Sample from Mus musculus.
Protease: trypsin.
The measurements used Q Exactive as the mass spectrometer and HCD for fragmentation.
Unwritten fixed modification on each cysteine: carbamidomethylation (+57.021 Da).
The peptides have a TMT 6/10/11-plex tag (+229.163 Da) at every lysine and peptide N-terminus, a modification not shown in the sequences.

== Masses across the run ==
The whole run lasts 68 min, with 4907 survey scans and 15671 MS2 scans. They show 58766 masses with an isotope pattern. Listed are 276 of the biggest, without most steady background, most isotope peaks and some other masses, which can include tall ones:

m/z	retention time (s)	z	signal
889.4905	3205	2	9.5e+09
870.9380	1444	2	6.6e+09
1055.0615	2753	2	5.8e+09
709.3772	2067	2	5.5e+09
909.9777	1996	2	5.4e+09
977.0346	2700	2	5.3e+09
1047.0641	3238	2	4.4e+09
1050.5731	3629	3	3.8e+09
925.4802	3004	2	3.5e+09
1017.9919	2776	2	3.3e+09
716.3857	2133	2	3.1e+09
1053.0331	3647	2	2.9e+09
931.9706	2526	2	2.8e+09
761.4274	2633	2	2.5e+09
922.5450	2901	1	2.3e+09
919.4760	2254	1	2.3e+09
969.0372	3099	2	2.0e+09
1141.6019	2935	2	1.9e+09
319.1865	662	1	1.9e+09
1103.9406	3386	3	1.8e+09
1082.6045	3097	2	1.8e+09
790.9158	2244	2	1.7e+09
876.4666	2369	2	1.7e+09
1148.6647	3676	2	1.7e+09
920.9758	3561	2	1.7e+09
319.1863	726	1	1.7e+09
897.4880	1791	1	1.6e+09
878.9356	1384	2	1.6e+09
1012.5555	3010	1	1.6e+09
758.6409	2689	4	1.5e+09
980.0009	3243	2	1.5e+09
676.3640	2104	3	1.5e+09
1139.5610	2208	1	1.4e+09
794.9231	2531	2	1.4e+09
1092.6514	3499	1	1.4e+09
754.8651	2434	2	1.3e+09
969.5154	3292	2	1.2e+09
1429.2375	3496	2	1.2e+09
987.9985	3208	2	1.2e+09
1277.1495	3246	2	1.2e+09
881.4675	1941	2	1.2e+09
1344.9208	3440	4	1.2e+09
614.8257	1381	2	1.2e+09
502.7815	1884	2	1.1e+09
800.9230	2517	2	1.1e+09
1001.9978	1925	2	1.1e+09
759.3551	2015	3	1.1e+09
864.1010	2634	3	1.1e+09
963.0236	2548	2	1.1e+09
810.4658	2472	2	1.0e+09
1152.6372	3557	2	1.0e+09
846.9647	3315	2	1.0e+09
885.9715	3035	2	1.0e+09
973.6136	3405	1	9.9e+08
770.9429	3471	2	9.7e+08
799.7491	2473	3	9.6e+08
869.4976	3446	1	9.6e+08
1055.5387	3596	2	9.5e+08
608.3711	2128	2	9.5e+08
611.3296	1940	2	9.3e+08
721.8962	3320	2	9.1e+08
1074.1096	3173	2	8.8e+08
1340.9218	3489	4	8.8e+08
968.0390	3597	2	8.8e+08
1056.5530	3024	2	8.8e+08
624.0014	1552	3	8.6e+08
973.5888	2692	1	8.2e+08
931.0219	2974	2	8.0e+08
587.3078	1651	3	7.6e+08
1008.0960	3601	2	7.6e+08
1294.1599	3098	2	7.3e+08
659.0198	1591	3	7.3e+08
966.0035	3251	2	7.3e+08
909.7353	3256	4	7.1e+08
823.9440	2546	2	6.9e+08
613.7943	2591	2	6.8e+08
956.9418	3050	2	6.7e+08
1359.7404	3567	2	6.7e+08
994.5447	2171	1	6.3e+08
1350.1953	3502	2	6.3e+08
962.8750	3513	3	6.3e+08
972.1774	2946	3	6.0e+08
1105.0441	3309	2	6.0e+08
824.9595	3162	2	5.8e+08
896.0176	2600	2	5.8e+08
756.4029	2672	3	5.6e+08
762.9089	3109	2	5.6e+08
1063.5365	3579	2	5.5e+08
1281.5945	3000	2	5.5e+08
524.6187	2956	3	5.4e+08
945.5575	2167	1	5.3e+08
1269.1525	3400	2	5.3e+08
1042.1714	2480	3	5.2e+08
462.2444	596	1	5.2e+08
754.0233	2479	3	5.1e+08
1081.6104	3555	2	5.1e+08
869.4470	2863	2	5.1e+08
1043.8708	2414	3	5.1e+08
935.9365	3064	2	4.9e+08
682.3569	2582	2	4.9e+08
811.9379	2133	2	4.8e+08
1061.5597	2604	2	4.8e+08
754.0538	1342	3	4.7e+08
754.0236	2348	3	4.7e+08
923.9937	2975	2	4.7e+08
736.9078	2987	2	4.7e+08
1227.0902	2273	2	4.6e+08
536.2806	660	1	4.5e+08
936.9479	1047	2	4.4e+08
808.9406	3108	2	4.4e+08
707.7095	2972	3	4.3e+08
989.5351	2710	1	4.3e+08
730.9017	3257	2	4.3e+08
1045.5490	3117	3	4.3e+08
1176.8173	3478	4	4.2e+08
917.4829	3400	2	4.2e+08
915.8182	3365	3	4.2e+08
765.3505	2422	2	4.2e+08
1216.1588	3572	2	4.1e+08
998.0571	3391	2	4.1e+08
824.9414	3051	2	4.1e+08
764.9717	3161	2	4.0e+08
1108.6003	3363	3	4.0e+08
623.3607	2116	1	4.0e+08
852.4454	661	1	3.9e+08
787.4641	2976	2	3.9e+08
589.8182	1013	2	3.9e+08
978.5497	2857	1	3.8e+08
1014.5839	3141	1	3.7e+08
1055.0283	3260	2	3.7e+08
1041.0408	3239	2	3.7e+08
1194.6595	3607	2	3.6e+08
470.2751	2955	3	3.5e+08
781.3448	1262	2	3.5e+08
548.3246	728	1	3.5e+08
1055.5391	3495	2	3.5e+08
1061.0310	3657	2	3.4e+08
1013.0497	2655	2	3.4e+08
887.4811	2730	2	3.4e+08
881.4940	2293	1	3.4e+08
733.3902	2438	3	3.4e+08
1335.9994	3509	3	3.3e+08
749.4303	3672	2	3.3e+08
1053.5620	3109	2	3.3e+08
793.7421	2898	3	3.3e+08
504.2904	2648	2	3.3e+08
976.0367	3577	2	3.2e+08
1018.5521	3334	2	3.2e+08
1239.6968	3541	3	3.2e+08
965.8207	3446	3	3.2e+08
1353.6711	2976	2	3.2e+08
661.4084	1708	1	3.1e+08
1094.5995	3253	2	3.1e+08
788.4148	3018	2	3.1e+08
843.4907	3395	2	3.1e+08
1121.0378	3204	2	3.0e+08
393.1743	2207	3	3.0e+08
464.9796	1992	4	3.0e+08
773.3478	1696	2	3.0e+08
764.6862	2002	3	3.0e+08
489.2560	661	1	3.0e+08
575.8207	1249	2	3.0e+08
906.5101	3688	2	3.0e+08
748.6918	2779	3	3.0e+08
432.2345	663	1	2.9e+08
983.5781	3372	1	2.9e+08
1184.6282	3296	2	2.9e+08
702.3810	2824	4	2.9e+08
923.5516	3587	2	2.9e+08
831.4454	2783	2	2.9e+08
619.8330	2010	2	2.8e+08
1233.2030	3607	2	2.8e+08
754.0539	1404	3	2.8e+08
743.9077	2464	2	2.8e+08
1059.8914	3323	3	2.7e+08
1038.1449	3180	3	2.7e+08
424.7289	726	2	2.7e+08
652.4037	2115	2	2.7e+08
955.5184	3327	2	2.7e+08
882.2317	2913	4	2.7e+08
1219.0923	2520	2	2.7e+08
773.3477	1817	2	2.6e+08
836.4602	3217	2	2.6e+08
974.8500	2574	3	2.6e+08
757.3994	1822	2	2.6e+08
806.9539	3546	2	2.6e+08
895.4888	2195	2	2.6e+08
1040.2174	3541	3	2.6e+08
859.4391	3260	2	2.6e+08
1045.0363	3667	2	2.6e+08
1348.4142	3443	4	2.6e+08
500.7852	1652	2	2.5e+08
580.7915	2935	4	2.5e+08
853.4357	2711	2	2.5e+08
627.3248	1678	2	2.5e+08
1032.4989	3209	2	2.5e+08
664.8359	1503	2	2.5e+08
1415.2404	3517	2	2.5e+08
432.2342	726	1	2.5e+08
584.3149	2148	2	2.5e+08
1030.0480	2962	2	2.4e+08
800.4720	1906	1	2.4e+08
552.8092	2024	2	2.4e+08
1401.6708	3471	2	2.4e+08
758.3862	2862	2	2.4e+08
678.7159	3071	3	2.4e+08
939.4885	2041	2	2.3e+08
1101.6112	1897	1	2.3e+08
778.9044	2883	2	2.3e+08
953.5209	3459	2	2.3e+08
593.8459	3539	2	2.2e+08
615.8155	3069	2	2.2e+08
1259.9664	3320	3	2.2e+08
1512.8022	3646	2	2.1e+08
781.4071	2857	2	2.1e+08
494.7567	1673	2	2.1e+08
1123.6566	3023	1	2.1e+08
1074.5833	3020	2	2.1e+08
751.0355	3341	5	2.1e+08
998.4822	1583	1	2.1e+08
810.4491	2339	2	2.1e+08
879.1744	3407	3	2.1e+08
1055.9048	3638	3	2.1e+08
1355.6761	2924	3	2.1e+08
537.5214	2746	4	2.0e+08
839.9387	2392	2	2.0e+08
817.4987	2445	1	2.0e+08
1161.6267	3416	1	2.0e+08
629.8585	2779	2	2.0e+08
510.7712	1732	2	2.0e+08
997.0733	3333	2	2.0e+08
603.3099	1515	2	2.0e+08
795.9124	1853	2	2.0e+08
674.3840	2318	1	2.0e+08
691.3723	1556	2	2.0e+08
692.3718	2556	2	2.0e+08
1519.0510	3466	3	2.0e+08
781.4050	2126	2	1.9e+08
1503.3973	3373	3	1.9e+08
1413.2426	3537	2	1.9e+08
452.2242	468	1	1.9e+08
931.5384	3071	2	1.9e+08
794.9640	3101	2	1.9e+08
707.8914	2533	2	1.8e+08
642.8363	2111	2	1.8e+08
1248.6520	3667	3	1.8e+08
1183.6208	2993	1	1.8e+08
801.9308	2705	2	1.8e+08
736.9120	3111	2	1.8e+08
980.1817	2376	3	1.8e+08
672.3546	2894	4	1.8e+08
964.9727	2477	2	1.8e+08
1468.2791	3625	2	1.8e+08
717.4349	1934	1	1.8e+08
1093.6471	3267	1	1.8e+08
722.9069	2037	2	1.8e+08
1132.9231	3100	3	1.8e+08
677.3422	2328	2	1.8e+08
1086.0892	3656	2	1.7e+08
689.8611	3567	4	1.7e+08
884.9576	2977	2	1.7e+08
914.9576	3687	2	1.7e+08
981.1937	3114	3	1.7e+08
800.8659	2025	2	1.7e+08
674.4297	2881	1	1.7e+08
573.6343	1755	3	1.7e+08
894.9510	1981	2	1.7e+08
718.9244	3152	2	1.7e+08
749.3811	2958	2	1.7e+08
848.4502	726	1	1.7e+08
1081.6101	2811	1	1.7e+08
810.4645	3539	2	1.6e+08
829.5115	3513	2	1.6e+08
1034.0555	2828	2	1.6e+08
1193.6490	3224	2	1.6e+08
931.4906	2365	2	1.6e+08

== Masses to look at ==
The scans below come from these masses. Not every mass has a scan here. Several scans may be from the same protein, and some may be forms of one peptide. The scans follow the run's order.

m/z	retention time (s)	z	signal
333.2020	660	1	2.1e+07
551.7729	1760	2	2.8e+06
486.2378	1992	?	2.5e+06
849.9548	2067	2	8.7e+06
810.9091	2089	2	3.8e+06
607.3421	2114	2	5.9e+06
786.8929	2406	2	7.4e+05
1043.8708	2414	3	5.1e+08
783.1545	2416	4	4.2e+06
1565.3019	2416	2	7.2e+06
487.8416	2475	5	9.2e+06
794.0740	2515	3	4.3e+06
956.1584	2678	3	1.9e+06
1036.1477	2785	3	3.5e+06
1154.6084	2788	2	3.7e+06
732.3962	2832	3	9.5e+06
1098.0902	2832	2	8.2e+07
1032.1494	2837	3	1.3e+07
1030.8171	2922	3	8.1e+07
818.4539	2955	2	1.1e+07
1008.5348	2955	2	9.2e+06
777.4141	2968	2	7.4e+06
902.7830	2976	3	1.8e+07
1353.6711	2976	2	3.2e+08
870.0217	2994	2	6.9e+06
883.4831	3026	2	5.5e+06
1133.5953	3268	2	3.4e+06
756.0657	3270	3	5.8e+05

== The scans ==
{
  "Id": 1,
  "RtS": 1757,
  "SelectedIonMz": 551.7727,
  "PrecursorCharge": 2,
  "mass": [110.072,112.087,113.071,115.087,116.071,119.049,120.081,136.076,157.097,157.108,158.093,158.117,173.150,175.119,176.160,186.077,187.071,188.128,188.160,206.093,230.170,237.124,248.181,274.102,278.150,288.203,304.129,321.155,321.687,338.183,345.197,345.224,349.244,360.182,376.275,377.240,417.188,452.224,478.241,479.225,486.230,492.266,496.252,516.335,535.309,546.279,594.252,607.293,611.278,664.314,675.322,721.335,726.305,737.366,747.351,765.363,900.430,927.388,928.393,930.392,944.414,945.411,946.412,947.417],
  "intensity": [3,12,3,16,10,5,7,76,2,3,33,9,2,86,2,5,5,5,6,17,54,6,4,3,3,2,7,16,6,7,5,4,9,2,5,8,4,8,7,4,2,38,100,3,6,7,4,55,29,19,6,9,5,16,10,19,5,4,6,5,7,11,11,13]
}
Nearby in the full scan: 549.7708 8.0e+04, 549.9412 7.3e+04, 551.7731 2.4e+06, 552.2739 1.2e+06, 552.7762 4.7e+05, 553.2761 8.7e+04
Putative peptide: FDDGTYR
Confidence in the match: very high
From: Titin (Ttn, A2ASS6)
Matched peaks: [(496.252, "y4"), (175.119, "y1"), (136.076, "Imm-Y"), (607.293, "b3"), (230.170, "tag ion"), (492.266, "b2"), (158.093, "y1-NH3"), (611.278, "y5"), (664.314, "b4"), (765.363, "b5"), (737.366, "a5"), (321.155, "y2-NH3"), (112.087, "Imm-R-NH3"), (747.351, "b5-H2O"), (349.244, "a1"), (377.240, "b1"), (478.241, "y4-H2O"), (338.183, "y2"), (120.081, "Imm-F"), (726.305, "y6"), (594.252, "y5-NH3"), (479.225, "y4-NH3"), (274.102, "int. DGT"), (157.108, "y1-H2O")]

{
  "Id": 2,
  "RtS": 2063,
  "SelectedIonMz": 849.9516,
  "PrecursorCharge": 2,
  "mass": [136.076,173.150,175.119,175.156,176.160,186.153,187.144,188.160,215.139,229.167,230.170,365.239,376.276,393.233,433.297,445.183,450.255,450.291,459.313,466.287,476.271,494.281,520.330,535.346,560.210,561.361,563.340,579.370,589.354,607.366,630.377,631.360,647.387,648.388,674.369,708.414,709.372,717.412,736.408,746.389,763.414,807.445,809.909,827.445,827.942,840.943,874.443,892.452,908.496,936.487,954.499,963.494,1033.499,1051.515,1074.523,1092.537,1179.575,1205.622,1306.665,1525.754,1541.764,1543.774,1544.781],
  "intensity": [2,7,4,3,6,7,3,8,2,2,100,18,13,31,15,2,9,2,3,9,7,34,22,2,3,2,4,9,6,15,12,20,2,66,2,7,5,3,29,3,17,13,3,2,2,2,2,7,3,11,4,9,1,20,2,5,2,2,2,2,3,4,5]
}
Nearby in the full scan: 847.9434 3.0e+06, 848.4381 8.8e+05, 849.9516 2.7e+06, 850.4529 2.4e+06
Putative peptide: YTIEAEN[Deamidated]QSGK
Confidence in the match: very high
From: Titin (Ttn, A2ASS6)
Matched peaks: [(230.170, "tag ion"), (648.388, "y4"), (494.281, "b2"), (393.233, "b1"), (736.408, "b4"), (520.330, "y3"), (1051.515, "b7"), (631.360, "y4-NH3"), (365.239, "a1"), (763.414, "y5"), (433.297, "y2"), (607.366, "b3"), (807.445, "b5"), (376.276, "y1"), (630.377, "y4-H2O"), (936.487, "b6"), (963.494, "y7"), (466.287, "a2"), (579.370, "a3"), (476.271, "b2-H2O"), (708.414, "a4"), (892.452, "y6"), (589.354, "b3-H2O"), (1092.537, "y8"), (908.496, "a6"), (187.144, "int. TI-CO"), (746.389, "y5-NH3"), (1306.665, "y10"), (1205.622, "y9"), (1179.575, "b8"), (1074.523, "y8-H2O"), (840.943, "precursor-H2O++"), (136.076, "Imm-Y"), (215.139, "int. TI"), (874.443, "y6-H2O"), (1033.499, "b7-H2O")]

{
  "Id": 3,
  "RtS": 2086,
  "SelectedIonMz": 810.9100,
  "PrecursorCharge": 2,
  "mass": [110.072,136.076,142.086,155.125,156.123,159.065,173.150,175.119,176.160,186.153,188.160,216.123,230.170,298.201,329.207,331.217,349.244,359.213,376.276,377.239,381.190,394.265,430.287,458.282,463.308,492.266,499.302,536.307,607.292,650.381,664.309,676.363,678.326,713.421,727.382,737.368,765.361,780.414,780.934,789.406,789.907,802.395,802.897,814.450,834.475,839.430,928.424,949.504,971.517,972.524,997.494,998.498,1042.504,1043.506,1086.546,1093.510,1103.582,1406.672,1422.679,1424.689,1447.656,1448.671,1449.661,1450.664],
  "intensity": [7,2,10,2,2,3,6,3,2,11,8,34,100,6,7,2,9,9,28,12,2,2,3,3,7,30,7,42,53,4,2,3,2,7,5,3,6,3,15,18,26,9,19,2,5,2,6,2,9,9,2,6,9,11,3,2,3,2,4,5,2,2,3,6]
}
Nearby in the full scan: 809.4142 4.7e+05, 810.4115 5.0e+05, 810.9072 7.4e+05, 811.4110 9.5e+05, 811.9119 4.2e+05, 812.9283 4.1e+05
Putative peptide: FDDGTYRCK picked at isotope +1
Confidence in the match: high
From: Titin (Ttn, A2ASS6)
Matched peaks: [(230.170, "tag ion"), (607.292, "b3"), (536.307, "y2"), (492.266, "b2"), (376.276, "y1"), (377.239, "b1"), (349.244, "a1"), (928.424, "b6"), (765.361, "b5"), (737.368, "a5"), (136.076, "Imm-Y"), (664.309, "b4")]

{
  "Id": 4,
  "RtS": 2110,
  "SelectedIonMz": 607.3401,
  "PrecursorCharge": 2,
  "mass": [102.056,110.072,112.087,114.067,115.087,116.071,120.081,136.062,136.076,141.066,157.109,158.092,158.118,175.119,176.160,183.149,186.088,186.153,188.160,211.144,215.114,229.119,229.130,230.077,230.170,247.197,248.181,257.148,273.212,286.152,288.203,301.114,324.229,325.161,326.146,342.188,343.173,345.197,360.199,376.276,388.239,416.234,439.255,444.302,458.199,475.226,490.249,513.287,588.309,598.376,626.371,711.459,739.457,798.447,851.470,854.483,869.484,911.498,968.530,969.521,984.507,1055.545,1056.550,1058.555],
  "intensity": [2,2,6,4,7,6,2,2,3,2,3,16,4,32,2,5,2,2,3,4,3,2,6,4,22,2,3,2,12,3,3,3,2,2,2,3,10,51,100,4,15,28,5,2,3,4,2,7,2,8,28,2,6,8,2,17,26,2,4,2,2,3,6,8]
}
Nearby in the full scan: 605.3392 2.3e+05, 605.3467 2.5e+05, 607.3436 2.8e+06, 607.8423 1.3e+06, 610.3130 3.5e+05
Putative peptide: DAPLLDGGAR
Confidence in the match: very high
From: Titin (Ttn, A2ASS6)
Matched peaks: [(360.199, "y4"), (345.197, "b1"), (175.119, "y1"), (416.234, "b2"), (626.371, "b4"), (869.484, "y9"), (230.170, "tag ion"), (854.483, "b6"), (158.092, "y1-NH3"), (388.239, "a2"), (343.173, "y4-NH3"), (798.447, "y8"), (598.376, "a4"), (513.287, "b3"), (112.087, "Imm-R-NH3"), (229.130, "y2-NH3"), (739.457, "b5"), (183.149, "int. PL-CO"), (439.255, "int. PLLD"), (968.530, "b8"), (230.077, "int. DGG"), (211.144, "int. PL"), (475.226, "y5"), (301.114, "int. DGGA"), (342.188, "y4-H2O"), (458.199, "y5-NH3"), (286.152, "y3-NH3"), (157.109, "y1-H2O"), (229.119, "int. LD"), (186.088, "int. GGA"), (711.459, "a5"), (588.309, "y6"), (911.498, "b7"), (851.470, "y9-H2O"), (324.229, "int. PLL")]

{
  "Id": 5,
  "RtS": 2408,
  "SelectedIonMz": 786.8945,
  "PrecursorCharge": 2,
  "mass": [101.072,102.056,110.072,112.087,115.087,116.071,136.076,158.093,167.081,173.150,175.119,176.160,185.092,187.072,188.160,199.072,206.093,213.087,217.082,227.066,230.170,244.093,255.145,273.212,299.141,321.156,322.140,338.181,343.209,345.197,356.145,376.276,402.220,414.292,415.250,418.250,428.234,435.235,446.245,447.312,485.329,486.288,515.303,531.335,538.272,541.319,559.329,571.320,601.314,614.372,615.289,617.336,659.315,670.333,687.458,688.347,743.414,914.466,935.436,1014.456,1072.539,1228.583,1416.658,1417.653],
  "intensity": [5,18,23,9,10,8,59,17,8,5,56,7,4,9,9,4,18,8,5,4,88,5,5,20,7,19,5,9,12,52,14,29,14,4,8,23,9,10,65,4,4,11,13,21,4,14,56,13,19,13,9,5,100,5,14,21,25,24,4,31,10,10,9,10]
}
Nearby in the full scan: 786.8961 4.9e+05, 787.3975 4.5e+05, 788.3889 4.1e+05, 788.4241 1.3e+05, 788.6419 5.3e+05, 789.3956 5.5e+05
Putative peptide: DTLPE[Methyl]DTGYYR
Confidence in the match: moderate
Could also be: DTLPED[Methyl]TGYYR [very low]
Same sequence; the site is what is uncertain.
From: Titin (Ttn, A2ASS6)
Matched peaks, taking the likeliest candidate: [(659.315, "y5"), (230.170, "tag ion"), (446.245, "b2"), (136.076, "Imm-Y"), (175.119, "y1"), (559.329, "b3"), (345.197, "b1"), (1014.456, "y8"), (914.466, "b6"), (418.250, "a2"), (531.335, "a3"), (321.156, "y2-NH3"), (158.093, "y1-NH3"), (356.145, "int. PE[Methyl]D"), (541.319, "b3-H2O"), (1228.583, "y10"), (1072.539, "b8"), (428.234, "b2-H2O"), (112.087, "Imm-R-NH3"), (338.181, "y2"), (322.140, "int. TGY"), (217.082, "int. DT"), (199.072, "int. DT-H2O")]

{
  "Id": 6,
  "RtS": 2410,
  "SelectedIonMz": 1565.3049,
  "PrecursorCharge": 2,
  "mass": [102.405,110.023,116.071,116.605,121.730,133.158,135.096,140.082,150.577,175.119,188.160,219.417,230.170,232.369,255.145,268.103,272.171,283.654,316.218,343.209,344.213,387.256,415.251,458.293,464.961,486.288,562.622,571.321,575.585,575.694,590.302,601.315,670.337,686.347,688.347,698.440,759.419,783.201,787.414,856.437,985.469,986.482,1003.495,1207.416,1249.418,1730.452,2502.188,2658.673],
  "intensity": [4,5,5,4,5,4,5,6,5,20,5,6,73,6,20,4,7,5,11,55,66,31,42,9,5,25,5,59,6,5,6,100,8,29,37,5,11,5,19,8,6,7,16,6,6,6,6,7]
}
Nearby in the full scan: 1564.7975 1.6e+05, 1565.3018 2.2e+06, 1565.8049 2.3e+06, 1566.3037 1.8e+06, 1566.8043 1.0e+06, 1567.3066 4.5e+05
Putative peptide: NAADSVSEPSESTGPITVKDDVEAPR
Confidence in the match: high
From: Titin (Ttn, A2ASS6)
Matched peaks: [(601.315, "b4"), (230.170, "tag ion"), (344.213, "b1"), (571.321, "y5"), (343.209, "y3"), (415.251, "b2"), (688.347, "b5"), (387.256, "a2"), (686.347, "y6"), (486.288, "b3"), (255.145, "y2-NH3"), (175.119, "y1"), (787.414, "b6"), (1003.495, "b8"), (316.218, "a1"), (759.419, "a6"), (458.293, "a3"), (856.437, "b7-H2O"), (670.337, "b5-H2O"), (272.171, "y2")]

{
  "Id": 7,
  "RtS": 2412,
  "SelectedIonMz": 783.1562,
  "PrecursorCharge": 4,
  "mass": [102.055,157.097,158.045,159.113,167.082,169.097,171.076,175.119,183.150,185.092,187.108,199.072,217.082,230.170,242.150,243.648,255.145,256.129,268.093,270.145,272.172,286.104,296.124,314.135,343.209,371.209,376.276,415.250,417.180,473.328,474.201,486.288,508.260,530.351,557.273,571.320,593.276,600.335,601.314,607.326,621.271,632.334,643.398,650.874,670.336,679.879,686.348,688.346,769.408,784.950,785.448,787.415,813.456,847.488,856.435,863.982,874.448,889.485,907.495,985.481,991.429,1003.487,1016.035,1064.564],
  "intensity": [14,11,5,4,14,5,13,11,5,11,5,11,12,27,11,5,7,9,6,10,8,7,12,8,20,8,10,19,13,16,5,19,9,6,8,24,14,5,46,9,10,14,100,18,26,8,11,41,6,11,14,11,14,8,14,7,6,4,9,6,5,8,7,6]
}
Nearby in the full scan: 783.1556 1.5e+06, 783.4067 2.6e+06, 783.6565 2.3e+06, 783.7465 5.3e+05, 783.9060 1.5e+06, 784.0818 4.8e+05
Same neutral mass as scan 6, in a different charge state and at about the same time. Recurring here: scan 6's b5, b6, b8, y1, y2, y3, y5 and y6.
Putative peptide: NAADSVSEPSESTGPITVKDDVEAPR
Confidence in the match: very high
From: Titin (Ttn, A2ASS6)
Matched peaks: [(601.314, "b4"), (688.346, "b5"), (230.170, "tag ion"), (670.336, "b5-H2O"), (571.320, "y5"), (343.209, "y3"), (486.288, "b3"), (415.250, "b2"), (785.448, "y12++ isotope"), (856.435, "b7-H2O"), (102.055, "Imm-E"), (813.456, "y13++"), (167.082, "int. PS-H2O"), (296.124, "int. SEP-H2O"), (217.082, "int. SE"), (175.119, "y1"), (157.097, "int. PS-CO"), (199.072, "int. SE-H2O"), (185.092, "int. PS"), (686.348, "y6"), (787.415, "b6"), (784.950, "y12++"), (907.495, "y15++"), (256.129, "int. TGP"), (314.135, "int. SEP"), (1003.487, "b8"), (679.879, "y10++"), (272.172, "y2"), (863.982, "y14++"), (255.145, "y2-NH3"), (769.408, "b6-H2O"), (985.481, "b8-H2O"), (874.448, "b7"), (187.108, "int. SV"), (169.097, "int. AP"), (159.113, "int. SV-CO")]

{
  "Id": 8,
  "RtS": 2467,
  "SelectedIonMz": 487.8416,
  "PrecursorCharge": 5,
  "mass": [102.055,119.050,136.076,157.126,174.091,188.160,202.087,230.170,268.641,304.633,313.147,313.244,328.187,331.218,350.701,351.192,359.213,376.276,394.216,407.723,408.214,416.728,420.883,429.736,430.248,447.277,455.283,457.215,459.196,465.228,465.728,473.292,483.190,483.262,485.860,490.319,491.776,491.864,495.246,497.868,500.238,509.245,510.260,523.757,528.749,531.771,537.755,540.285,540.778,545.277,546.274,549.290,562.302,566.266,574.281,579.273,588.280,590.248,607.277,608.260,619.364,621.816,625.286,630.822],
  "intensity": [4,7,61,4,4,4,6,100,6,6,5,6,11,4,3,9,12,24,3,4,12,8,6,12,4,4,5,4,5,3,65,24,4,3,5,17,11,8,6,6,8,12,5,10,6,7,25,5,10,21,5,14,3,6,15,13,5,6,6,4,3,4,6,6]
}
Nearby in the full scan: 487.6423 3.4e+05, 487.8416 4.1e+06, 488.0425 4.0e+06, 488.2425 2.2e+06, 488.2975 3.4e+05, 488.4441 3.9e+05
Putative peptide: EADRNDSGTYDLVLENK + a calcium ion in place of two protons (+37.947 Da) (site open)
Confidence in the match: high
From: Titin (Ttn, A2ASS6)
Matched peaks: [(230.170, "tag ion"), (465.728, "b6++"), (136.076, "Imm-Y"), (537.755, "b8++"), (376.276, "y1"), (473.292, "y2-NH3"), (545.277, "b3"), (490.319, "y2"), (549.290, "y7++"), (579.273, "b9-H2O++"), (408.214, "b5++"), (509.245, "b7++"), (359.213, "b1"), (328.187, "int. DLV"), (491.776, "y6++"), (540.778, "y7-NH3++"), (351.192, "b4++"), (500.238, "b7-H2O++"), (630.822, "y8++"), (528.749, "b8-H2O++"), (540.285, "y7-H2O++"), (588.280, "b9++"), (430.248, "b2"), (621.816, "y8-H2O++"), (457.215, "b6-NH3++"), (102.055, "Imm-E"), (331.218, "a1"), (483.262, "y6-NH3++")]

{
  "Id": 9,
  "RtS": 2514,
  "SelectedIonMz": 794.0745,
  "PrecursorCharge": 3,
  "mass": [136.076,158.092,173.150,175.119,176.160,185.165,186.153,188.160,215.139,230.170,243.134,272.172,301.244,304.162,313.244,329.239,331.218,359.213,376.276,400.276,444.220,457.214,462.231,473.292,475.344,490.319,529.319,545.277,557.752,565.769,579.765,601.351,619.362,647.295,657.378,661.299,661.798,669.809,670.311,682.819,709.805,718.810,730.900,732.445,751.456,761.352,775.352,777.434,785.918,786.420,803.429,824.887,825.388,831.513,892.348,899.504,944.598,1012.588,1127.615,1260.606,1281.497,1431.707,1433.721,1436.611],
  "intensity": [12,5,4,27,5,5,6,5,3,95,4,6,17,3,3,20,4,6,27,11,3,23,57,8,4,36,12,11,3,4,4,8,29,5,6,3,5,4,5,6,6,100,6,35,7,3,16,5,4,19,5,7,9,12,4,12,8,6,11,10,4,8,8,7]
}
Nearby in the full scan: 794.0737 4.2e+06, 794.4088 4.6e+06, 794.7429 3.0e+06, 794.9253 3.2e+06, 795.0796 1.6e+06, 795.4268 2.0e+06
Compared with scan 8, the neutral mass is about 54.97 Da lighter. Recurring here: scan 8's b1, b3, y1 and y2.
Putative peptide: EADRN[Ammonia-loss]DSGTYDLVLENK
Confidence in the match: moderate
From: Titin (Ttn, A2ASS6), if the peptide is right
Matched peaks: [(718.810, "b11++"), (230.170, "tag ion"), (490.319, "y2"), (732.445, "y4"), (619.362, "y3"), (376.276, "y1"), (457.214, "b6++"), (775.352, "b12++"), (136.076, "Imm-Y"), (831.513, "y5"), (545.277, "b3"), (825.388, "b13++ isotope"), (944.598, "y6"), (601.351, "y3-H2O"), (473.292, "y2-NH3"), (824.887, "b13++"), (1436.611, "b11"), (359.213, "b1"), (709.805, "b11-H2O++"), (661.798, "b10++ isotope"), (579.765, "b9++"), (331.218, "a1"), (243.134, "int. LE"), (215.139, "int. LE-CO"), (661.299, "b10++")]

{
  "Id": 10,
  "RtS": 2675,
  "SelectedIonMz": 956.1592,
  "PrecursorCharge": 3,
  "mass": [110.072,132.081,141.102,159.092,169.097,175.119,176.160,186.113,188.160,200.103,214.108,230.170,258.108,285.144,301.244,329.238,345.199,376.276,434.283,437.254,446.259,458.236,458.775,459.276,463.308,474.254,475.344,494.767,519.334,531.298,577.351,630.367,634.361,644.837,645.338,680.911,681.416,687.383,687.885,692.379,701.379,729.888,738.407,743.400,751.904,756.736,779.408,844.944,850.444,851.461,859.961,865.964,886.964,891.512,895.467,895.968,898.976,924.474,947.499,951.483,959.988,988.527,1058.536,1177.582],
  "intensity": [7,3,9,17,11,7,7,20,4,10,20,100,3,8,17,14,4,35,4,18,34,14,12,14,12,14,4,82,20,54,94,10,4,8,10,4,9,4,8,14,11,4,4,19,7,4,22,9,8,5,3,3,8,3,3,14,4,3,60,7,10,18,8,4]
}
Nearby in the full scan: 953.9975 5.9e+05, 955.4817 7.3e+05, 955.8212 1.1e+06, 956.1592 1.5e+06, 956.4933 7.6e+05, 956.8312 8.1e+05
Putative peptide: VSDVSRDSVNLTWTEPASDGGSK picked at isotope +1
Confidence in the match: very high
From: Titin (Ttn, A2ASS6)
Matched peaks: [(230.170, "tag ion"), (577.351, "y4"), (494.767, "b7++"), (947.499, "y8"), (531.298, "b3"), (376.276, "y1"), (779.408, "y6"), (437.254, "b6++"), (988.527, "b7"), (159.092, "Imm-W"), (301.244, "a1"), (474.254, "y8++"), (458.236, "int. DVSR"), (692.379, "y5"), (329.238, "b1"), (895.968, "y15++"), (463.308, "y2"), (169.097, "int. PA"), (701.379, "b11++"), (959.988, "b15++"), (630.367, "b4"), (645.338, "b10++ isotope"), (141.102, "int. PA-CO"), (844.944, "b13++"), (850.444, "y7"), (644.837, "b10++"), (1058.536, "b8-NH3"), (751.904, "b12++"), (951.483, "b15-NH3++"), (1177.582, "y10"), (895.467, "b14++")]

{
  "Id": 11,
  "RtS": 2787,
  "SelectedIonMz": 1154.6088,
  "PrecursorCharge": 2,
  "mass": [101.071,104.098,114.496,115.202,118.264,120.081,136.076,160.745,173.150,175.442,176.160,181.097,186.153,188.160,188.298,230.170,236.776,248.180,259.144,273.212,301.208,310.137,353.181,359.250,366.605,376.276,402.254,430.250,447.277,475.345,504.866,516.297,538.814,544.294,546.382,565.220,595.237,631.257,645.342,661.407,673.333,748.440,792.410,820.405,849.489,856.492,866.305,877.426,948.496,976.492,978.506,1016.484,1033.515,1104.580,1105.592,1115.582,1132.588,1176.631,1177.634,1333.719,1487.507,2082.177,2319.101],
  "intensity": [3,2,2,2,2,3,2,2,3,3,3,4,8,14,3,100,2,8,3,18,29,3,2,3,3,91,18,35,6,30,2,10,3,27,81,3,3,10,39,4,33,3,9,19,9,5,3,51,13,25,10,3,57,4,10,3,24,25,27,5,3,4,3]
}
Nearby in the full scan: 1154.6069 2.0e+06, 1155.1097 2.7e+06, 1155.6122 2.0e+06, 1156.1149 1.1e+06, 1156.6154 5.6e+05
Putative peptide: AENEFGVGVPTETSDAVK
Confidence in the match: very high
From: Titin (Ttn, A2ASS6)
Matched peaks: [(230.170, "tag ion"), (376.276, "y1"), (546.382, "y3"), (1033.515, "b8"), (877.426, "b6"), (645.342, "a4"), (430.250, "b2"), (673.333, "b4"), (475.345, "y2"), (301.208, "b1"), (1177.634, "y9 isotope"), (544.294, "b3"), (1176.631, "y9"), (976.492, "b7"), (1132.588, "b9"), (820.405, "b5"), (273.212, "a1"), (402.254, "a2"), (948.496, "a7"), (516.297, "a3"), (631.257, "int. PTETSD"), (792.410, "a5"), (849.489, "y6"), (661.407, "y4"), (748.440, "y5"), (1016.484, "b8-NH3"), (359.250, "y1-NH3"), (120.081, "Imm-F")]

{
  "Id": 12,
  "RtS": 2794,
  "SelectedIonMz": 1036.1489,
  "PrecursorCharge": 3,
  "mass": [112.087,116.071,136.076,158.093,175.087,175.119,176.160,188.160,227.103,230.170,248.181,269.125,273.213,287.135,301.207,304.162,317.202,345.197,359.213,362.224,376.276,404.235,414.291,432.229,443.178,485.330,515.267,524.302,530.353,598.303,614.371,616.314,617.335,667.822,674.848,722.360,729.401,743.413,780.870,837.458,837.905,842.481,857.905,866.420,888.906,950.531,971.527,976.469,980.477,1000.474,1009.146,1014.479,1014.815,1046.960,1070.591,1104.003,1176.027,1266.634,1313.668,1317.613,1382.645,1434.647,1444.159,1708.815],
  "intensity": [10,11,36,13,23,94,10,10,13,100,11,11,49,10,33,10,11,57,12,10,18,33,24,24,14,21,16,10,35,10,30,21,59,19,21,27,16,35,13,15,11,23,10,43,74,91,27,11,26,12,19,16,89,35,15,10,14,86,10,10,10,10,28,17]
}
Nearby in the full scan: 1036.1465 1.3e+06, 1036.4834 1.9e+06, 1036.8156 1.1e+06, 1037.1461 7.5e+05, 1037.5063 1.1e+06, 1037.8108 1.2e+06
Putative peptide: DSM[Oxidation]TLCW[Oxidation]SRPETDGGSDISGYIIER
Confidence in the match: very low
From: Titin (Ttn, A2ASS6), if the peptide is right
Matched peaks: [(230.170, "tag ion"), (175.119, "y1"), (950.531, "y8"), (1014.815, "precursor-CH4SO+++"), (1266.634, "y12"), (345.197, "b1"), (136.076, "Imm-Y"), (404.235, "a2"), (432.229, "b2"), (616.314, "b4-CH4SO"), (1708.815, "y16"), (729.401, "b5-CH4SO"), (515.267, "b3-CH4SO"), (443.178, "int. PETD"), (158.093, "y1-NH3"), (317.202, "a1"), (976.469, "y18++"), (112.087, "Imm-R-NH3"), (287.135, "y2-NH3"), (304.162, "y2")]

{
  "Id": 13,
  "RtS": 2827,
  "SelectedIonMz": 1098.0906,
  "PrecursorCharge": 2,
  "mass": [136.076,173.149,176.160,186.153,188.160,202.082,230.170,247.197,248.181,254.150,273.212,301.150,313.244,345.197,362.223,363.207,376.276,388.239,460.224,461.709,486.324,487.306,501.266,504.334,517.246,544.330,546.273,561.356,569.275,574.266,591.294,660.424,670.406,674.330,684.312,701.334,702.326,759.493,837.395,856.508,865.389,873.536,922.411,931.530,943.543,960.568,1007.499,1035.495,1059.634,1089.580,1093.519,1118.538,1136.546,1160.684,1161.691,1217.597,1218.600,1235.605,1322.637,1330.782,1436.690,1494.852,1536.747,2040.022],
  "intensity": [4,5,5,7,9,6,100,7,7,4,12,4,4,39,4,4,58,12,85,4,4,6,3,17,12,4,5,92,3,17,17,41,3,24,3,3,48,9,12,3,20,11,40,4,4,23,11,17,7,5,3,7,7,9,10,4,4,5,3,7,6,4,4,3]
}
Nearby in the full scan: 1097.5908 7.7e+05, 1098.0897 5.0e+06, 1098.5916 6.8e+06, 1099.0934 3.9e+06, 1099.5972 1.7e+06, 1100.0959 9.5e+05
Putative peptide: DDGGQYGITVSNVVGQK
Confidence in the match: very high
From: Titin (Ttn, A2ASS6)
Matched peaks: [(230.170, "tag ion"), (561.356, "y3"), (460.224, "b2"), (376.276, "y1"), (702.326, "b5"), (660.424, "y4"), (922.411, "b7"), (345.197, "b1"), (674.330, "a5"), (960.568, "y7"), (865.389, "b6"), (574.266, "b4"), (504.334, "y2"), (1035.495, "b8"), (837.395, "a6"), (517.246, "b3"), (1007.499, "a8"), (873.536, "y6"), (1161.691, "y9 isotope"), (1160.684, "y9"), (759.493, "y5"), (1330.782, "y11"), (1118.538, "b9-H2O"), (1136.546, "b9"), (1059.634, "y8"), (1436.690, "b12"), (202.082, "int. SN"), (487.306, "y2-NH3"), (1235.605, "b10"), (546.273, "a4"), (1089.580, "precursor-NH3++"), (544.330, "y3-NH3"), (1218.600, "b10-H2O isotope"), (301.150, "int. VSN"), (1217.597, "b10-H2O"), (943.543, "y7-NH3"), (136.076, "Imm-Y"), (486.324, "y2-H2O"), (1322.637, "b11"), (856.508, "y6-NH3"), (684.312, "b5-H2O")]

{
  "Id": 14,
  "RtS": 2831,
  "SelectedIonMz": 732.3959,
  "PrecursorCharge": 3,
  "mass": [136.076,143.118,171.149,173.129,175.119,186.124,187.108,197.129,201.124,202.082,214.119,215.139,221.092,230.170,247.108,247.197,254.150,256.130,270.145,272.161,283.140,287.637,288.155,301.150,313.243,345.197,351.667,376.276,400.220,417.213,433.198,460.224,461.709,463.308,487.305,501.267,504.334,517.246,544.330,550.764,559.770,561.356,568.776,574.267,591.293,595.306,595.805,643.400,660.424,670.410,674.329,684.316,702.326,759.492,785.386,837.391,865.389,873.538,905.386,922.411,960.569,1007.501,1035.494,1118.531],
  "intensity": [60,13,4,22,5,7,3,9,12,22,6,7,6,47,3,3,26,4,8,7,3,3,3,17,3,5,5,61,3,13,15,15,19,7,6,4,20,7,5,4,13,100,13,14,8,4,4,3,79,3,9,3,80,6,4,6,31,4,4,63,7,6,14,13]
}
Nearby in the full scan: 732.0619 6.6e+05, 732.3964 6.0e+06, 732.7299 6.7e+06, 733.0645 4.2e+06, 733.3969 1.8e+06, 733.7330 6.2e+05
Same neutral mass as scan 13, at another charge and at about the same time. Shared peaks include that scan's b8, y1, y2, y3, y4, y5, y6 and y7.
Putative peptide: DDGGQYGITVSNVVGQK
Confidence in the match: very high
From: Titin (Ttn, A2ASS6)
Matched peaks: [(561.356, "y3"), (702.326, "b5"), (660.424, "y4"), (922.411, "b7"), (376.276, "y1"), (136.076, "Imm-Y"), (230.170, "tag ion"), (865.389, "b6"), (254.150, "int. GIT-H2O"), (202.082, "int. SN"), (173.129, "int. TV-CO"), (504.334, "y2"), (301.150, "int. VSN"), (460.224, "b2"), (574.267, "b4"), (1035.494, "b8"), (1118.531, "b9-H2O"), (201.124, "int. TV"), (197.129, "int. IT-H2O"), (674.329, "a5"), (270.145, "int. TVS-H2O"), (960.569, "y7"), (272.161, "int. GIT"), (215.139, "int. IT"), (186.124, "int. NV-CO"), (517.246, "b3"), (214.119, "int. NV"), (837.391, "a6"), (1007.501, "a8"), (221.092, "int. YG"), (487.305, "y2-NH3"), (759.492, "y5"), (345.197, "b1"), (544.330, "y3-NH3"), (873.538, "y6"), (905.386, "b7-NH3"), (187.108, "int. VS"), (288.155, "int. TVS"), (643.400, "y4-NH3"), (400.220, "int. VSNV"), (283.140, "int. VSN-H2O"), (684.316, "b5-H2O")]

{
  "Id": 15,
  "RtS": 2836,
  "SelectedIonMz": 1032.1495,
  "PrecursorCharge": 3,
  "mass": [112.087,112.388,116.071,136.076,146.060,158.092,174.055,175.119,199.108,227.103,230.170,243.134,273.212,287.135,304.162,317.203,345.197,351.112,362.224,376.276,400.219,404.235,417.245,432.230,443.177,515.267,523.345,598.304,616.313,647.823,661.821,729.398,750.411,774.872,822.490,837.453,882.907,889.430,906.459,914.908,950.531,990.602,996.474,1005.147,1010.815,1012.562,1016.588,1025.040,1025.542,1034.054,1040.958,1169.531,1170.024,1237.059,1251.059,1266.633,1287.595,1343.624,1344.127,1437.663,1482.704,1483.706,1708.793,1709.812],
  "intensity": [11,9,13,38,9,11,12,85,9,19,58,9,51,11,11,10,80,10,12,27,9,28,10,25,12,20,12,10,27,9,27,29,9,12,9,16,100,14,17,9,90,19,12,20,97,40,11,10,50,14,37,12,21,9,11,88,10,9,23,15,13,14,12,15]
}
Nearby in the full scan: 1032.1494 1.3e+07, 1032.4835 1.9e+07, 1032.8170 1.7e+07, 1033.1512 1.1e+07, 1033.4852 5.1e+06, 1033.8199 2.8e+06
Putative peptide: DSM[Oxidation]TLCW[Trp->Kynurenin]SRPETDGGSDISGYIIER
Confidence in the match: moderate
From: Titin (Ttn, A2ASS6), if the peptide is right
Matched peaks: [(1010.815, "precursor-CH4SO+++"), (950.531, "y8"), (1266.633, "y12"), (175.119, "y1"), (345.197, "b1"), (230.170, "tag ion"), (136.076, "Imm-Y"), (729.398, "b5-CH4SO"), (404.235, "a2"), (616.313, "b4-CH4SO"), (432.230, "b2"), (515.267, "b3-CH4SO"), (837.453, "y7"), (889.430, "b6-CH4SO"), (1483.706, "y14 isotope"), (1482.704, "y14"), (443.177, "int. PETD"), (1708.793, "y16"), (287.135, "y2-NH3"), (158.092, "y1-NH3"), (112.087, "Imm-R-NH3"), (304.162, "y2"), (417.245, "y3"), (317.203, "a1"), (750.411, "y6"), (400.219, "y3-NH3"), (914.908, "b13++")]

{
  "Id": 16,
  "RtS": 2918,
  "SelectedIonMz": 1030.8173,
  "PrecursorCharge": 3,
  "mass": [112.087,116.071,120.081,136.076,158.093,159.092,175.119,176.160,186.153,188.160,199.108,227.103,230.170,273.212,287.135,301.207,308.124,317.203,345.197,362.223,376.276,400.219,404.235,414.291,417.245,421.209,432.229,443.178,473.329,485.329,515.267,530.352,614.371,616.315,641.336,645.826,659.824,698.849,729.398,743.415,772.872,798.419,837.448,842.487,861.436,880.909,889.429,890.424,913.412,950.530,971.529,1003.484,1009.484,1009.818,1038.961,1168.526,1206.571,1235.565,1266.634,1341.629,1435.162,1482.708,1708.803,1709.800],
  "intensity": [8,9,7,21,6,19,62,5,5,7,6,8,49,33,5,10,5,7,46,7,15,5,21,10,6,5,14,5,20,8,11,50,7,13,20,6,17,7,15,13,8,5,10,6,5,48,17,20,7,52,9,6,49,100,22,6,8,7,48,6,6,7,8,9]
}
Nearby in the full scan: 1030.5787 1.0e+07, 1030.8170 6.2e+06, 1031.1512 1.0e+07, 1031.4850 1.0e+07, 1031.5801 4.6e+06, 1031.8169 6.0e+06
Putative peptide: DSM[Oxidation]TLCWSRPETDGGSDISGYIIER
Confidence in the match: high
From: Titin (Ttn, A2ASS6)
Matched peaks: [(1009.818, "precursor-CH4SO+++ isotope"), (175.119, "y1"), (950.530, "y8"), (230.170, "tag ion"), (1009.484, "precursor-CH4SO+++"), (1266.634, "y12"), (345.197, "b1"), (404.235, "a2"), (136.076, "Imm-Y"), (159.092, "Imm-W"), (889.429, "b6-CH4SO"), (729.398, "b5-CH4SO"), (432.229, "b2"), (616.315, "b4-CH4SO"), (515.267, "b3-CH4SO"), (837.448, "y7"), (1709.800, "y16 isotope"), (112.087, "Imm-R-NH3"), (1708.803, "y16"), (317.203, "a1"), (1482.708, "y14"), (417.245, "y3"), (158.093, "y1-NH3"), (308.124, "int. SGY"), (287.135, "y2-NH3"), (400.219, "y3-NH3"), (421.209, "int. ISGY"), (443.178, "int. PETD")]
Likely co-fragmented peptide: ALAEEVEVQDGPNDDGEMFMRPGK, charge 3, m/z 1031.51; its peaks: y1 376.276, b2 414.291, b3 485.329, y3 530.352, b4 614.371, b5 743.415, b6 842.487, b7 971.529

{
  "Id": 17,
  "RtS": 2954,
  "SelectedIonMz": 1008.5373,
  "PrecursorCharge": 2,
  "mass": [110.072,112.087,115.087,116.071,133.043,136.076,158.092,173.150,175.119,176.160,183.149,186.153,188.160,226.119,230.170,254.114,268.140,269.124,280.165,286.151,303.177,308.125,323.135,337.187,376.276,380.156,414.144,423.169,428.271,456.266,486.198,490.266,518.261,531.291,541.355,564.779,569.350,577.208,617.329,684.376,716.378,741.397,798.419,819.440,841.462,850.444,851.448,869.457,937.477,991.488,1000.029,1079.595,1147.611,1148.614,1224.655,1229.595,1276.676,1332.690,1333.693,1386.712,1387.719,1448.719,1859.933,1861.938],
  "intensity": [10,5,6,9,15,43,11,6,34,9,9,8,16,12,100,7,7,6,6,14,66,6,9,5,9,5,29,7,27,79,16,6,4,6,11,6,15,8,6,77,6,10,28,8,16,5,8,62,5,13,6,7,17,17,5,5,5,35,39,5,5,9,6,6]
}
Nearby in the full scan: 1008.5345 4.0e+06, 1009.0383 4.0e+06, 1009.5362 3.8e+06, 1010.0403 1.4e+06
Putative peptide: PELDGGAPLSGYVVEQR
Confidence in the match: very high
From: Titin (Ttn, A2ASS6)
Matched peaks: [(230.170, "tag ion"), (456.266, "b2"), (684.376, "b4"), (303.177, "y2"), (869.457, "b7"), (136.076, "Imm-Y"), (1333.693, "y13 isotope"), (1332.690, "y13"), (175.119, "y1"), (798.419, "b6"), (428.271, "a2"), (1148.614, "b10-H2O"), (1147.611, "y10"), (841.462, "a7"), (569.350, "b3"), (286.151, "y2-NH3"), (226.119, "int. GAP"), (158.092, "y1-NH3"), (541.355, "a3"), (741.397, "b5"), (851.448, "b7-H2O"), (1079.595, "b9"), (1000.029, "precursor-NH3++"), (531.291, "y4"), (308.125, "int. SGY"), (617.329, "int. PLSGYV"), (1387.719, "b12 isotope"), (937.477, "y8"), (112.087, "Imm-R-NH3"), (1386.712, "b12"), (850.444, "y7"), (518.261, "int. PLSGY")]

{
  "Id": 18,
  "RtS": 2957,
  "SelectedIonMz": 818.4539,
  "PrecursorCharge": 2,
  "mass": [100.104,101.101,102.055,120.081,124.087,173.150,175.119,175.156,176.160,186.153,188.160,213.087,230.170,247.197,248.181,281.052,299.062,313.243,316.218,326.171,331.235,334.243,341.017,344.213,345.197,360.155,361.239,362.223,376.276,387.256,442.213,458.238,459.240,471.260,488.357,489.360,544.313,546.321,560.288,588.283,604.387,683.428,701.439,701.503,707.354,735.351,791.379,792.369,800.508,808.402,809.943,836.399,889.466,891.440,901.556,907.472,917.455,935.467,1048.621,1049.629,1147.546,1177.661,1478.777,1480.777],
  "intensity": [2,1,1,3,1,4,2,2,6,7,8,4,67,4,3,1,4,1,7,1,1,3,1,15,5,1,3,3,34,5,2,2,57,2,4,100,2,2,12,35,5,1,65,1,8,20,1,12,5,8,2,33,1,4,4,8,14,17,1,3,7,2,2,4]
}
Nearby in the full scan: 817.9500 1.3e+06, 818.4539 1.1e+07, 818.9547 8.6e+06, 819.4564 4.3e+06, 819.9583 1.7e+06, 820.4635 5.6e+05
Putative peptide: NN[Deamidated]EFTVPDLK
Confidence in the match: moderate
Could also be: N[Deamidated]NEFTVPDLK [very low]
Same sequence; the site is what is uncertain.
From: Titin (Ttn, A2ASS6)
Matched peaks, taking the likeliest candidate: [(489.360, "y2"), (230.170, "tag ion"), (701.439, "y4"), (459.240, "b2"), (588.283, "b3"), (376.276, "y1"), (836.399, "b5"), (735.351, "b4"), (935.467, "b6"), (344.213, "b1"), (917.455, "b6-H2O"), (560.288, "a3"), (707.354, "a4"), (808.402, "a5"), (907.472, "a6"), (1147.546, "b8"), (316.218, "a1"), (800.508, "y5"), (604.387, "y3"), (901.556, "y6"), (213.087, "int. PD"), (120.081, "Imm-F"), (1177.661, "y8"), (809.943, "precursor-NH3++"), (442.213, "b2-NH3"), (683.428, "y4-H2O"), (1048.621, "y7"), (326.171, "int. PDL"), (102.055, "Imm-E")]

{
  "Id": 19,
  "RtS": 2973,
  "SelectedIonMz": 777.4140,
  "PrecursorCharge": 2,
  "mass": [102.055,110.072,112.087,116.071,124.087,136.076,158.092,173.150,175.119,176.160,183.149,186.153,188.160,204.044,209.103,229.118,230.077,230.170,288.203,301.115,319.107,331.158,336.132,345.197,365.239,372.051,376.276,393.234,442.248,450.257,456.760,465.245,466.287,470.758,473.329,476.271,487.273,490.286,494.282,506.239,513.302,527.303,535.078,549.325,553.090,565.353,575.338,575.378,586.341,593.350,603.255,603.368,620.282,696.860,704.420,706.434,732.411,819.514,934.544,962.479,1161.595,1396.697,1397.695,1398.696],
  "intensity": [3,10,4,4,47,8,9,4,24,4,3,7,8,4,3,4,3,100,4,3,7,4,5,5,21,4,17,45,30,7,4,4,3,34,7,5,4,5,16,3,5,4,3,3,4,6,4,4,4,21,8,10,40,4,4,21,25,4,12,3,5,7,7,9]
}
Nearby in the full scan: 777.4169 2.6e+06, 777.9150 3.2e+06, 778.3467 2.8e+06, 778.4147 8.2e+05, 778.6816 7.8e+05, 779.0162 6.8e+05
Putative peptide: YTVILDN[Deamidated]AVCR
Confidence in the match: high
From: Titin (Ttn, A2ASS6)
Matched peaks: [(230.170, "tag ion"), (393.234, "b1"), (620.282, "y5"), (175.119, "y1"), (706.434, "b4"), (593.350, "b3"), (365.239, "a1"), (494.282, "b2"), (934.544, "b6"), (158.092, "y1-NH3"), (136.076, "Imm-Y"), (603.255, "y5-NH3"), (565.353, "a3"), (476.271, "b2-H2O"), (1161.595, "y10"), (112.087, "Imm-R-NH3"), (575.338, "b3-H2O"), (819.514, "b5"), (466.287, "a2")]

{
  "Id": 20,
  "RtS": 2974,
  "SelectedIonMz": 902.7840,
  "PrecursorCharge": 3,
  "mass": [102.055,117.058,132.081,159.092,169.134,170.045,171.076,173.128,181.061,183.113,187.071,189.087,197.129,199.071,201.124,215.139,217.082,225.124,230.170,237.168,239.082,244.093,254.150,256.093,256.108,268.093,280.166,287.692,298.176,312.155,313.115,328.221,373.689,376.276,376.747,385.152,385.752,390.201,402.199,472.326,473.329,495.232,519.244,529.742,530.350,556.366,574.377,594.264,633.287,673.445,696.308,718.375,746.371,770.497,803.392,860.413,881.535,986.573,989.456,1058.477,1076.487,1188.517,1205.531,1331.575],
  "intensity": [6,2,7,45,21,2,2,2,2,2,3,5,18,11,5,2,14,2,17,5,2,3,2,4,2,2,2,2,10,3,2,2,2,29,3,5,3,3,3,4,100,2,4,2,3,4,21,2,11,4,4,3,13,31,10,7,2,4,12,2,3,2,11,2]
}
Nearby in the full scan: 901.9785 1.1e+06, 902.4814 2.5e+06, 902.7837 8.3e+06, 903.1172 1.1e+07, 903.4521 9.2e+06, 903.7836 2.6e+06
Putative peptide: CENLGGESEWSEISEPVTPK
Confidence in the match: very high
From: Titin (Ttn, A2ASS6)
Matched peaks: [(473.329, "y2"), (159.092, "Imm-W"), (770.497, "y5"), (376.276, "y1"), (169.134, "int. PV-CO"), (574.377, "y3"), (197.129, "int. PV"), (230.170, "tag ion"), (217.082, "int. ES"), (746.371, "b4"), (989.456, "b7"), (199.071, "int. ES-H2O"), (1205.531, "b9"), (633.287, "b3"), (803.392, "b5"), (298.176, "int. PVT"), (860.413, "b6"), (102.055, "Imm-E"), (237.168, "y2++"), (189.087, "int. ES-CO"), (201.124, "int. IS"), (556.366, "y3-H2O"), (519.244, "b2"), (673.445, "y4"), (986.573, "y7"), (385.752, "y5++"), (718.375, "a4"), (187.071, "int. GE"), (244.093, "int. EN"), (1076.487, "b8"), (390.201, "b1"), (376.747, "y5-H2O++"), (280.166, "int. PVT-H2O"), (183.113, "int. IS-H2O"), (287.692, "y3++"), (173.128, "int. IS-CO"), (1058.477, "b8-H2O"), (328.221, "y4-H2O++"), (881.535, "y6-H2O")]

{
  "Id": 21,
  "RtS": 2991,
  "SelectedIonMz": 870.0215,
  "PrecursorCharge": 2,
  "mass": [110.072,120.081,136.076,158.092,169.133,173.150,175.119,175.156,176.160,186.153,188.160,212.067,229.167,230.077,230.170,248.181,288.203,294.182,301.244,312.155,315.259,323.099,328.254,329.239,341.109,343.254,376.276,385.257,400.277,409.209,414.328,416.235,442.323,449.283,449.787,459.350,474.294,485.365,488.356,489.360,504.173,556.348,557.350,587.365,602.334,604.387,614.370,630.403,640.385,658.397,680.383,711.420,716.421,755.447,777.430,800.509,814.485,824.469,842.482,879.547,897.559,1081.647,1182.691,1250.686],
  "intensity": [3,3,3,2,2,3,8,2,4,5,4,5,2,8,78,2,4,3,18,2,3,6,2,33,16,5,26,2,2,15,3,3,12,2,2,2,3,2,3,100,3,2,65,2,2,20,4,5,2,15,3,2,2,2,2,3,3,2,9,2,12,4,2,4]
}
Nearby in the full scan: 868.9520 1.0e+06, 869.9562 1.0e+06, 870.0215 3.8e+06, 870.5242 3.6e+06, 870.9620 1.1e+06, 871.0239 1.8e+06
Putative peptide: VLDTPSPPVN[Deamidated]LK
Confidence in the match: very high
From: Titin (Ttn, A2ASS6)
Matched peaks: [(489.360, "y2"), (230.170, "tag ion"), (557.350, "b3"), (329.239, "b1"), (376.276, "y1"), (604.387, "y3"), (301.244, "a1"), (409.209, "int. PPVN[Deamidated]"), (658.397, "b4"), (897.559, "y6"), (442.323, "b2"), (842.482, "b6"), (630.403, "a4"), (1250.686, "b10"), (1081.647, "y8"), (800.509, "y5"), (814.485, "a6"), (414.328, "a2"), (294.182, "int. PPV"), (449.787, "y6++ isotope"), (1182.691, "y9"), (312.155, "int. PVN[Deamidated]"), (755.447, "b5"), (449.283, "y6++"), (824.469, "b6-H2O"), (587.365, "y3-NH3"), (640.385, "b4-H2O")]

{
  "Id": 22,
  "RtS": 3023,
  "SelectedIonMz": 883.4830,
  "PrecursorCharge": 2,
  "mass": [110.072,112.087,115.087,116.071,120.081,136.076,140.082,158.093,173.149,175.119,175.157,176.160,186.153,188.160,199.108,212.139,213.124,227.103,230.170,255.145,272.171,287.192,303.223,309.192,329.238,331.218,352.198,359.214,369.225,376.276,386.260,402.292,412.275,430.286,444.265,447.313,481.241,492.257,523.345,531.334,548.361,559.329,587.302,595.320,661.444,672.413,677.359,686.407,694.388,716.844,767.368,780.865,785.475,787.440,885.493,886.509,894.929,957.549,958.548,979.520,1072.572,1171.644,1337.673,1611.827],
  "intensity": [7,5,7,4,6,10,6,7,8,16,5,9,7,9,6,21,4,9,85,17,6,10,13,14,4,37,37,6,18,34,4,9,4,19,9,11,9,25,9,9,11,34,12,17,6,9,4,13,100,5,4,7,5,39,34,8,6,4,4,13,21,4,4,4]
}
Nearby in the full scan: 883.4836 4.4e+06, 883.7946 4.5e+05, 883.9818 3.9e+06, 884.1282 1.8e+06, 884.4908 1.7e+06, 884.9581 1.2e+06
Putative peptide: no confident match

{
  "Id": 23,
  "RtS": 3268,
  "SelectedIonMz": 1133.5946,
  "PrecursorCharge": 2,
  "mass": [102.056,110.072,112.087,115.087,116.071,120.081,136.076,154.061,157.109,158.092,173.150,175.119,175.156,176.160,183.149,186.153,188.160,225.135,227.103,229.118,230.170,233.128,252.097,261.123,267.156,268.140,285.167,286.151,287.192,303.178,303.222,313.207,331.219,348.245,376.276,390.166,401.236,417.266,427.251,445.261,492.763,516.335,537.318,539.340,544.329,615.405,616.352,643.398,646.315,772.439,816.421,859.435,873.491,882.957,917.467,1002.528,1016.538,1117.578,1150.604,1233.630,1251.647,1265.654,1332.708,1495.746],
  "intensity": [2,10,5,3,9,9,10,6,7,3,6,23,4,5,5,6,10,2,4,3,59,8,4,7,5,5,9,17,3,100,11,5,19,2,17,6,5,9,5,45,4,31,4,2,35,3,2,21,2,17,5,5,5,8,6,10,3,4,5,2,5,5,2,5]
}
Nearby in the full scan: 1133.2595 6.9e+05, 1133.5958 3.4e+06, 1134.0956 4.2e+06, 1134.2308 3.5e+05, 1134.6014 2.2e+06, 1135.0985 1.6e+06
Putative peptide: TNVVETEFTVTGLVEDQR
Confidence in the match: very high
From: Titin (Ttn, A2ASS6)
Matched peaks: [(303.178, "y2"), (230.170, "tag ion"), (445.261, "b2"), (544.329, "b3"), (516.335, "a3"), (175.119, "y1"), (643.398, "b4"), (331.219, "b1"), (286.151, "y2-NH3"), (772.439, "b5"), (303.222, "a1"), (1002.528, "b7"), (285.167, "y2-H2O"), (417.266, "a2"), (120.081, "Imm-F"), (157.109, "y1-H2O"), (917.467, "y8"), (112.087, "Imm-R-NH3"), (427.251, "b2-H2O"), (816.421, "y7"), (873.491, "b6"), (1117.578, "y10"), (229.118, "int. VE"), (615.405, "a4"), (1016.538, "y9"), (158.092, "y1-NH3"), (102.056, "Imm-E"), (646.315, "y5"), (1233.630, "b9-NH3")]

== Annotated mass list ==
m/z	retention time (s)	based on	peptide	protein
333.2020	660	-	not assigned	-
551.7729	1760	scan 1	FDDGTYR	Ttn
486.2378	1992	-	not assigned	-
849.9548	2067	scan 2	YTIEAEN[Deamidated]QSGK	Ttn
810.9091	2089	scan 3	FDDGTYRCK picked at isotope +1	Ttn
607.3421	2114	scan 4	DAPLLDGGAR	Ttn
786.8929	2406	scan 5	DTLPE[Methyl]DTGYYR (site uncertain)	Ttn
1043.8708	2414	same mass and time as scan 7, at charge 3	NAADSVSEPSESTGPITVKDDVEAPR	Ttn
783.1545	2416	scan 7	NAADSVSEPSESTGPITVKDDVEAPR	Ttn
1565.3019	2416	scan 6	NAADSVSEPSESTGPITVKDDVEAPR	Ttn
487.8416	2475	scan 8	EADRNDSGTYDLVLENK with a calcium ion in place of two protons (+37.947 Da) (unlocalised)	Ttn
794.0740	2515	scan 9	EADRN[Ammonia-loss]DSGTYDLVLENK (uncertain)	Ttn, if the peptide is right
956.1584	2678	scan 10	VSDVSRDSVNLTWTEPASDGGSK picked at isotope +1	Ttn
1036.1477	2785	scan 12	DSM[Oxidation]TLCW[Oxidation]SRPETDGGSDISGYIIER (only a guess)	Ttn, if the peptide is right
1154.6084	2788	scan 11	AENEFGVGVPTETSDAVK	Ttn
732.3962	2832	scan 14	DDGGQYGITVSNVVGQK	Ttn
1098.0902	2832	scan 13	DDGGQYGITVSNVVGQK	Ttn
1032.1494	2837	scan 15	DSM[Oxidation]TLCW[Trp->Kynurenin]SRPETDGGSDISGYIIER (uncertain)	Ttn, if the peptide is right
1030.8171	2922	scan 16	DSM[Oxidation]TLCWSRPETDGGSDISGYIIER	Ttn
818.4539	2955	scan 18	NN[Deamidated]EFTVPDLK (site uncertain)	Ttn
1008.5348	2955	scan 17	PELDGGAPLSGYVVEQR	Ttn
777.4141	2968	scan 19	YTVILDN[Deamidated]AVCR	Ttn
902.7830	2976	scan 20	CENLGGESEWSEISEPVTPK	Ttn
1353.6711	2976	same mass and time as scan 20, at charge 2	CENLGGESEWSEISEPVTPK	Ttn
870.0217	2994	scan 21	VLDTPSPPVN[Deamidated]LK	Ttn
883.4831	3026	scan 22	not assigned	-
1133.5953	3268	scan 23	TNVVETEFTVTGLVEDQR	Ttn
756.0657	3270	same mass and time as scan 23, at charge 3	TNVVETEFTVTGLVEDQR	Ttn

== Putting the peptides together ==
- Scans 1, 2, 3, 4, 5, 6, 7, 8, 10, 11, 13, 14, 16, 17, 18, 19, 20, 21 and 23: 17 peptides of Titin (Ttn, A2ASS6). These scans cover residues 24819-24830, 25084-25100, 25980-25997, 26444-26461, 27552-27577, 27786-27810, 29423-29433, 30259-30268, 31188-31197, 31304-31314, 31645-31661, 31985-32001, 32690-32709, 32919-32941, 33423-33431 and 33645-33655 of its 35213 residues. Scans 9, 12 and 15 may belong here too.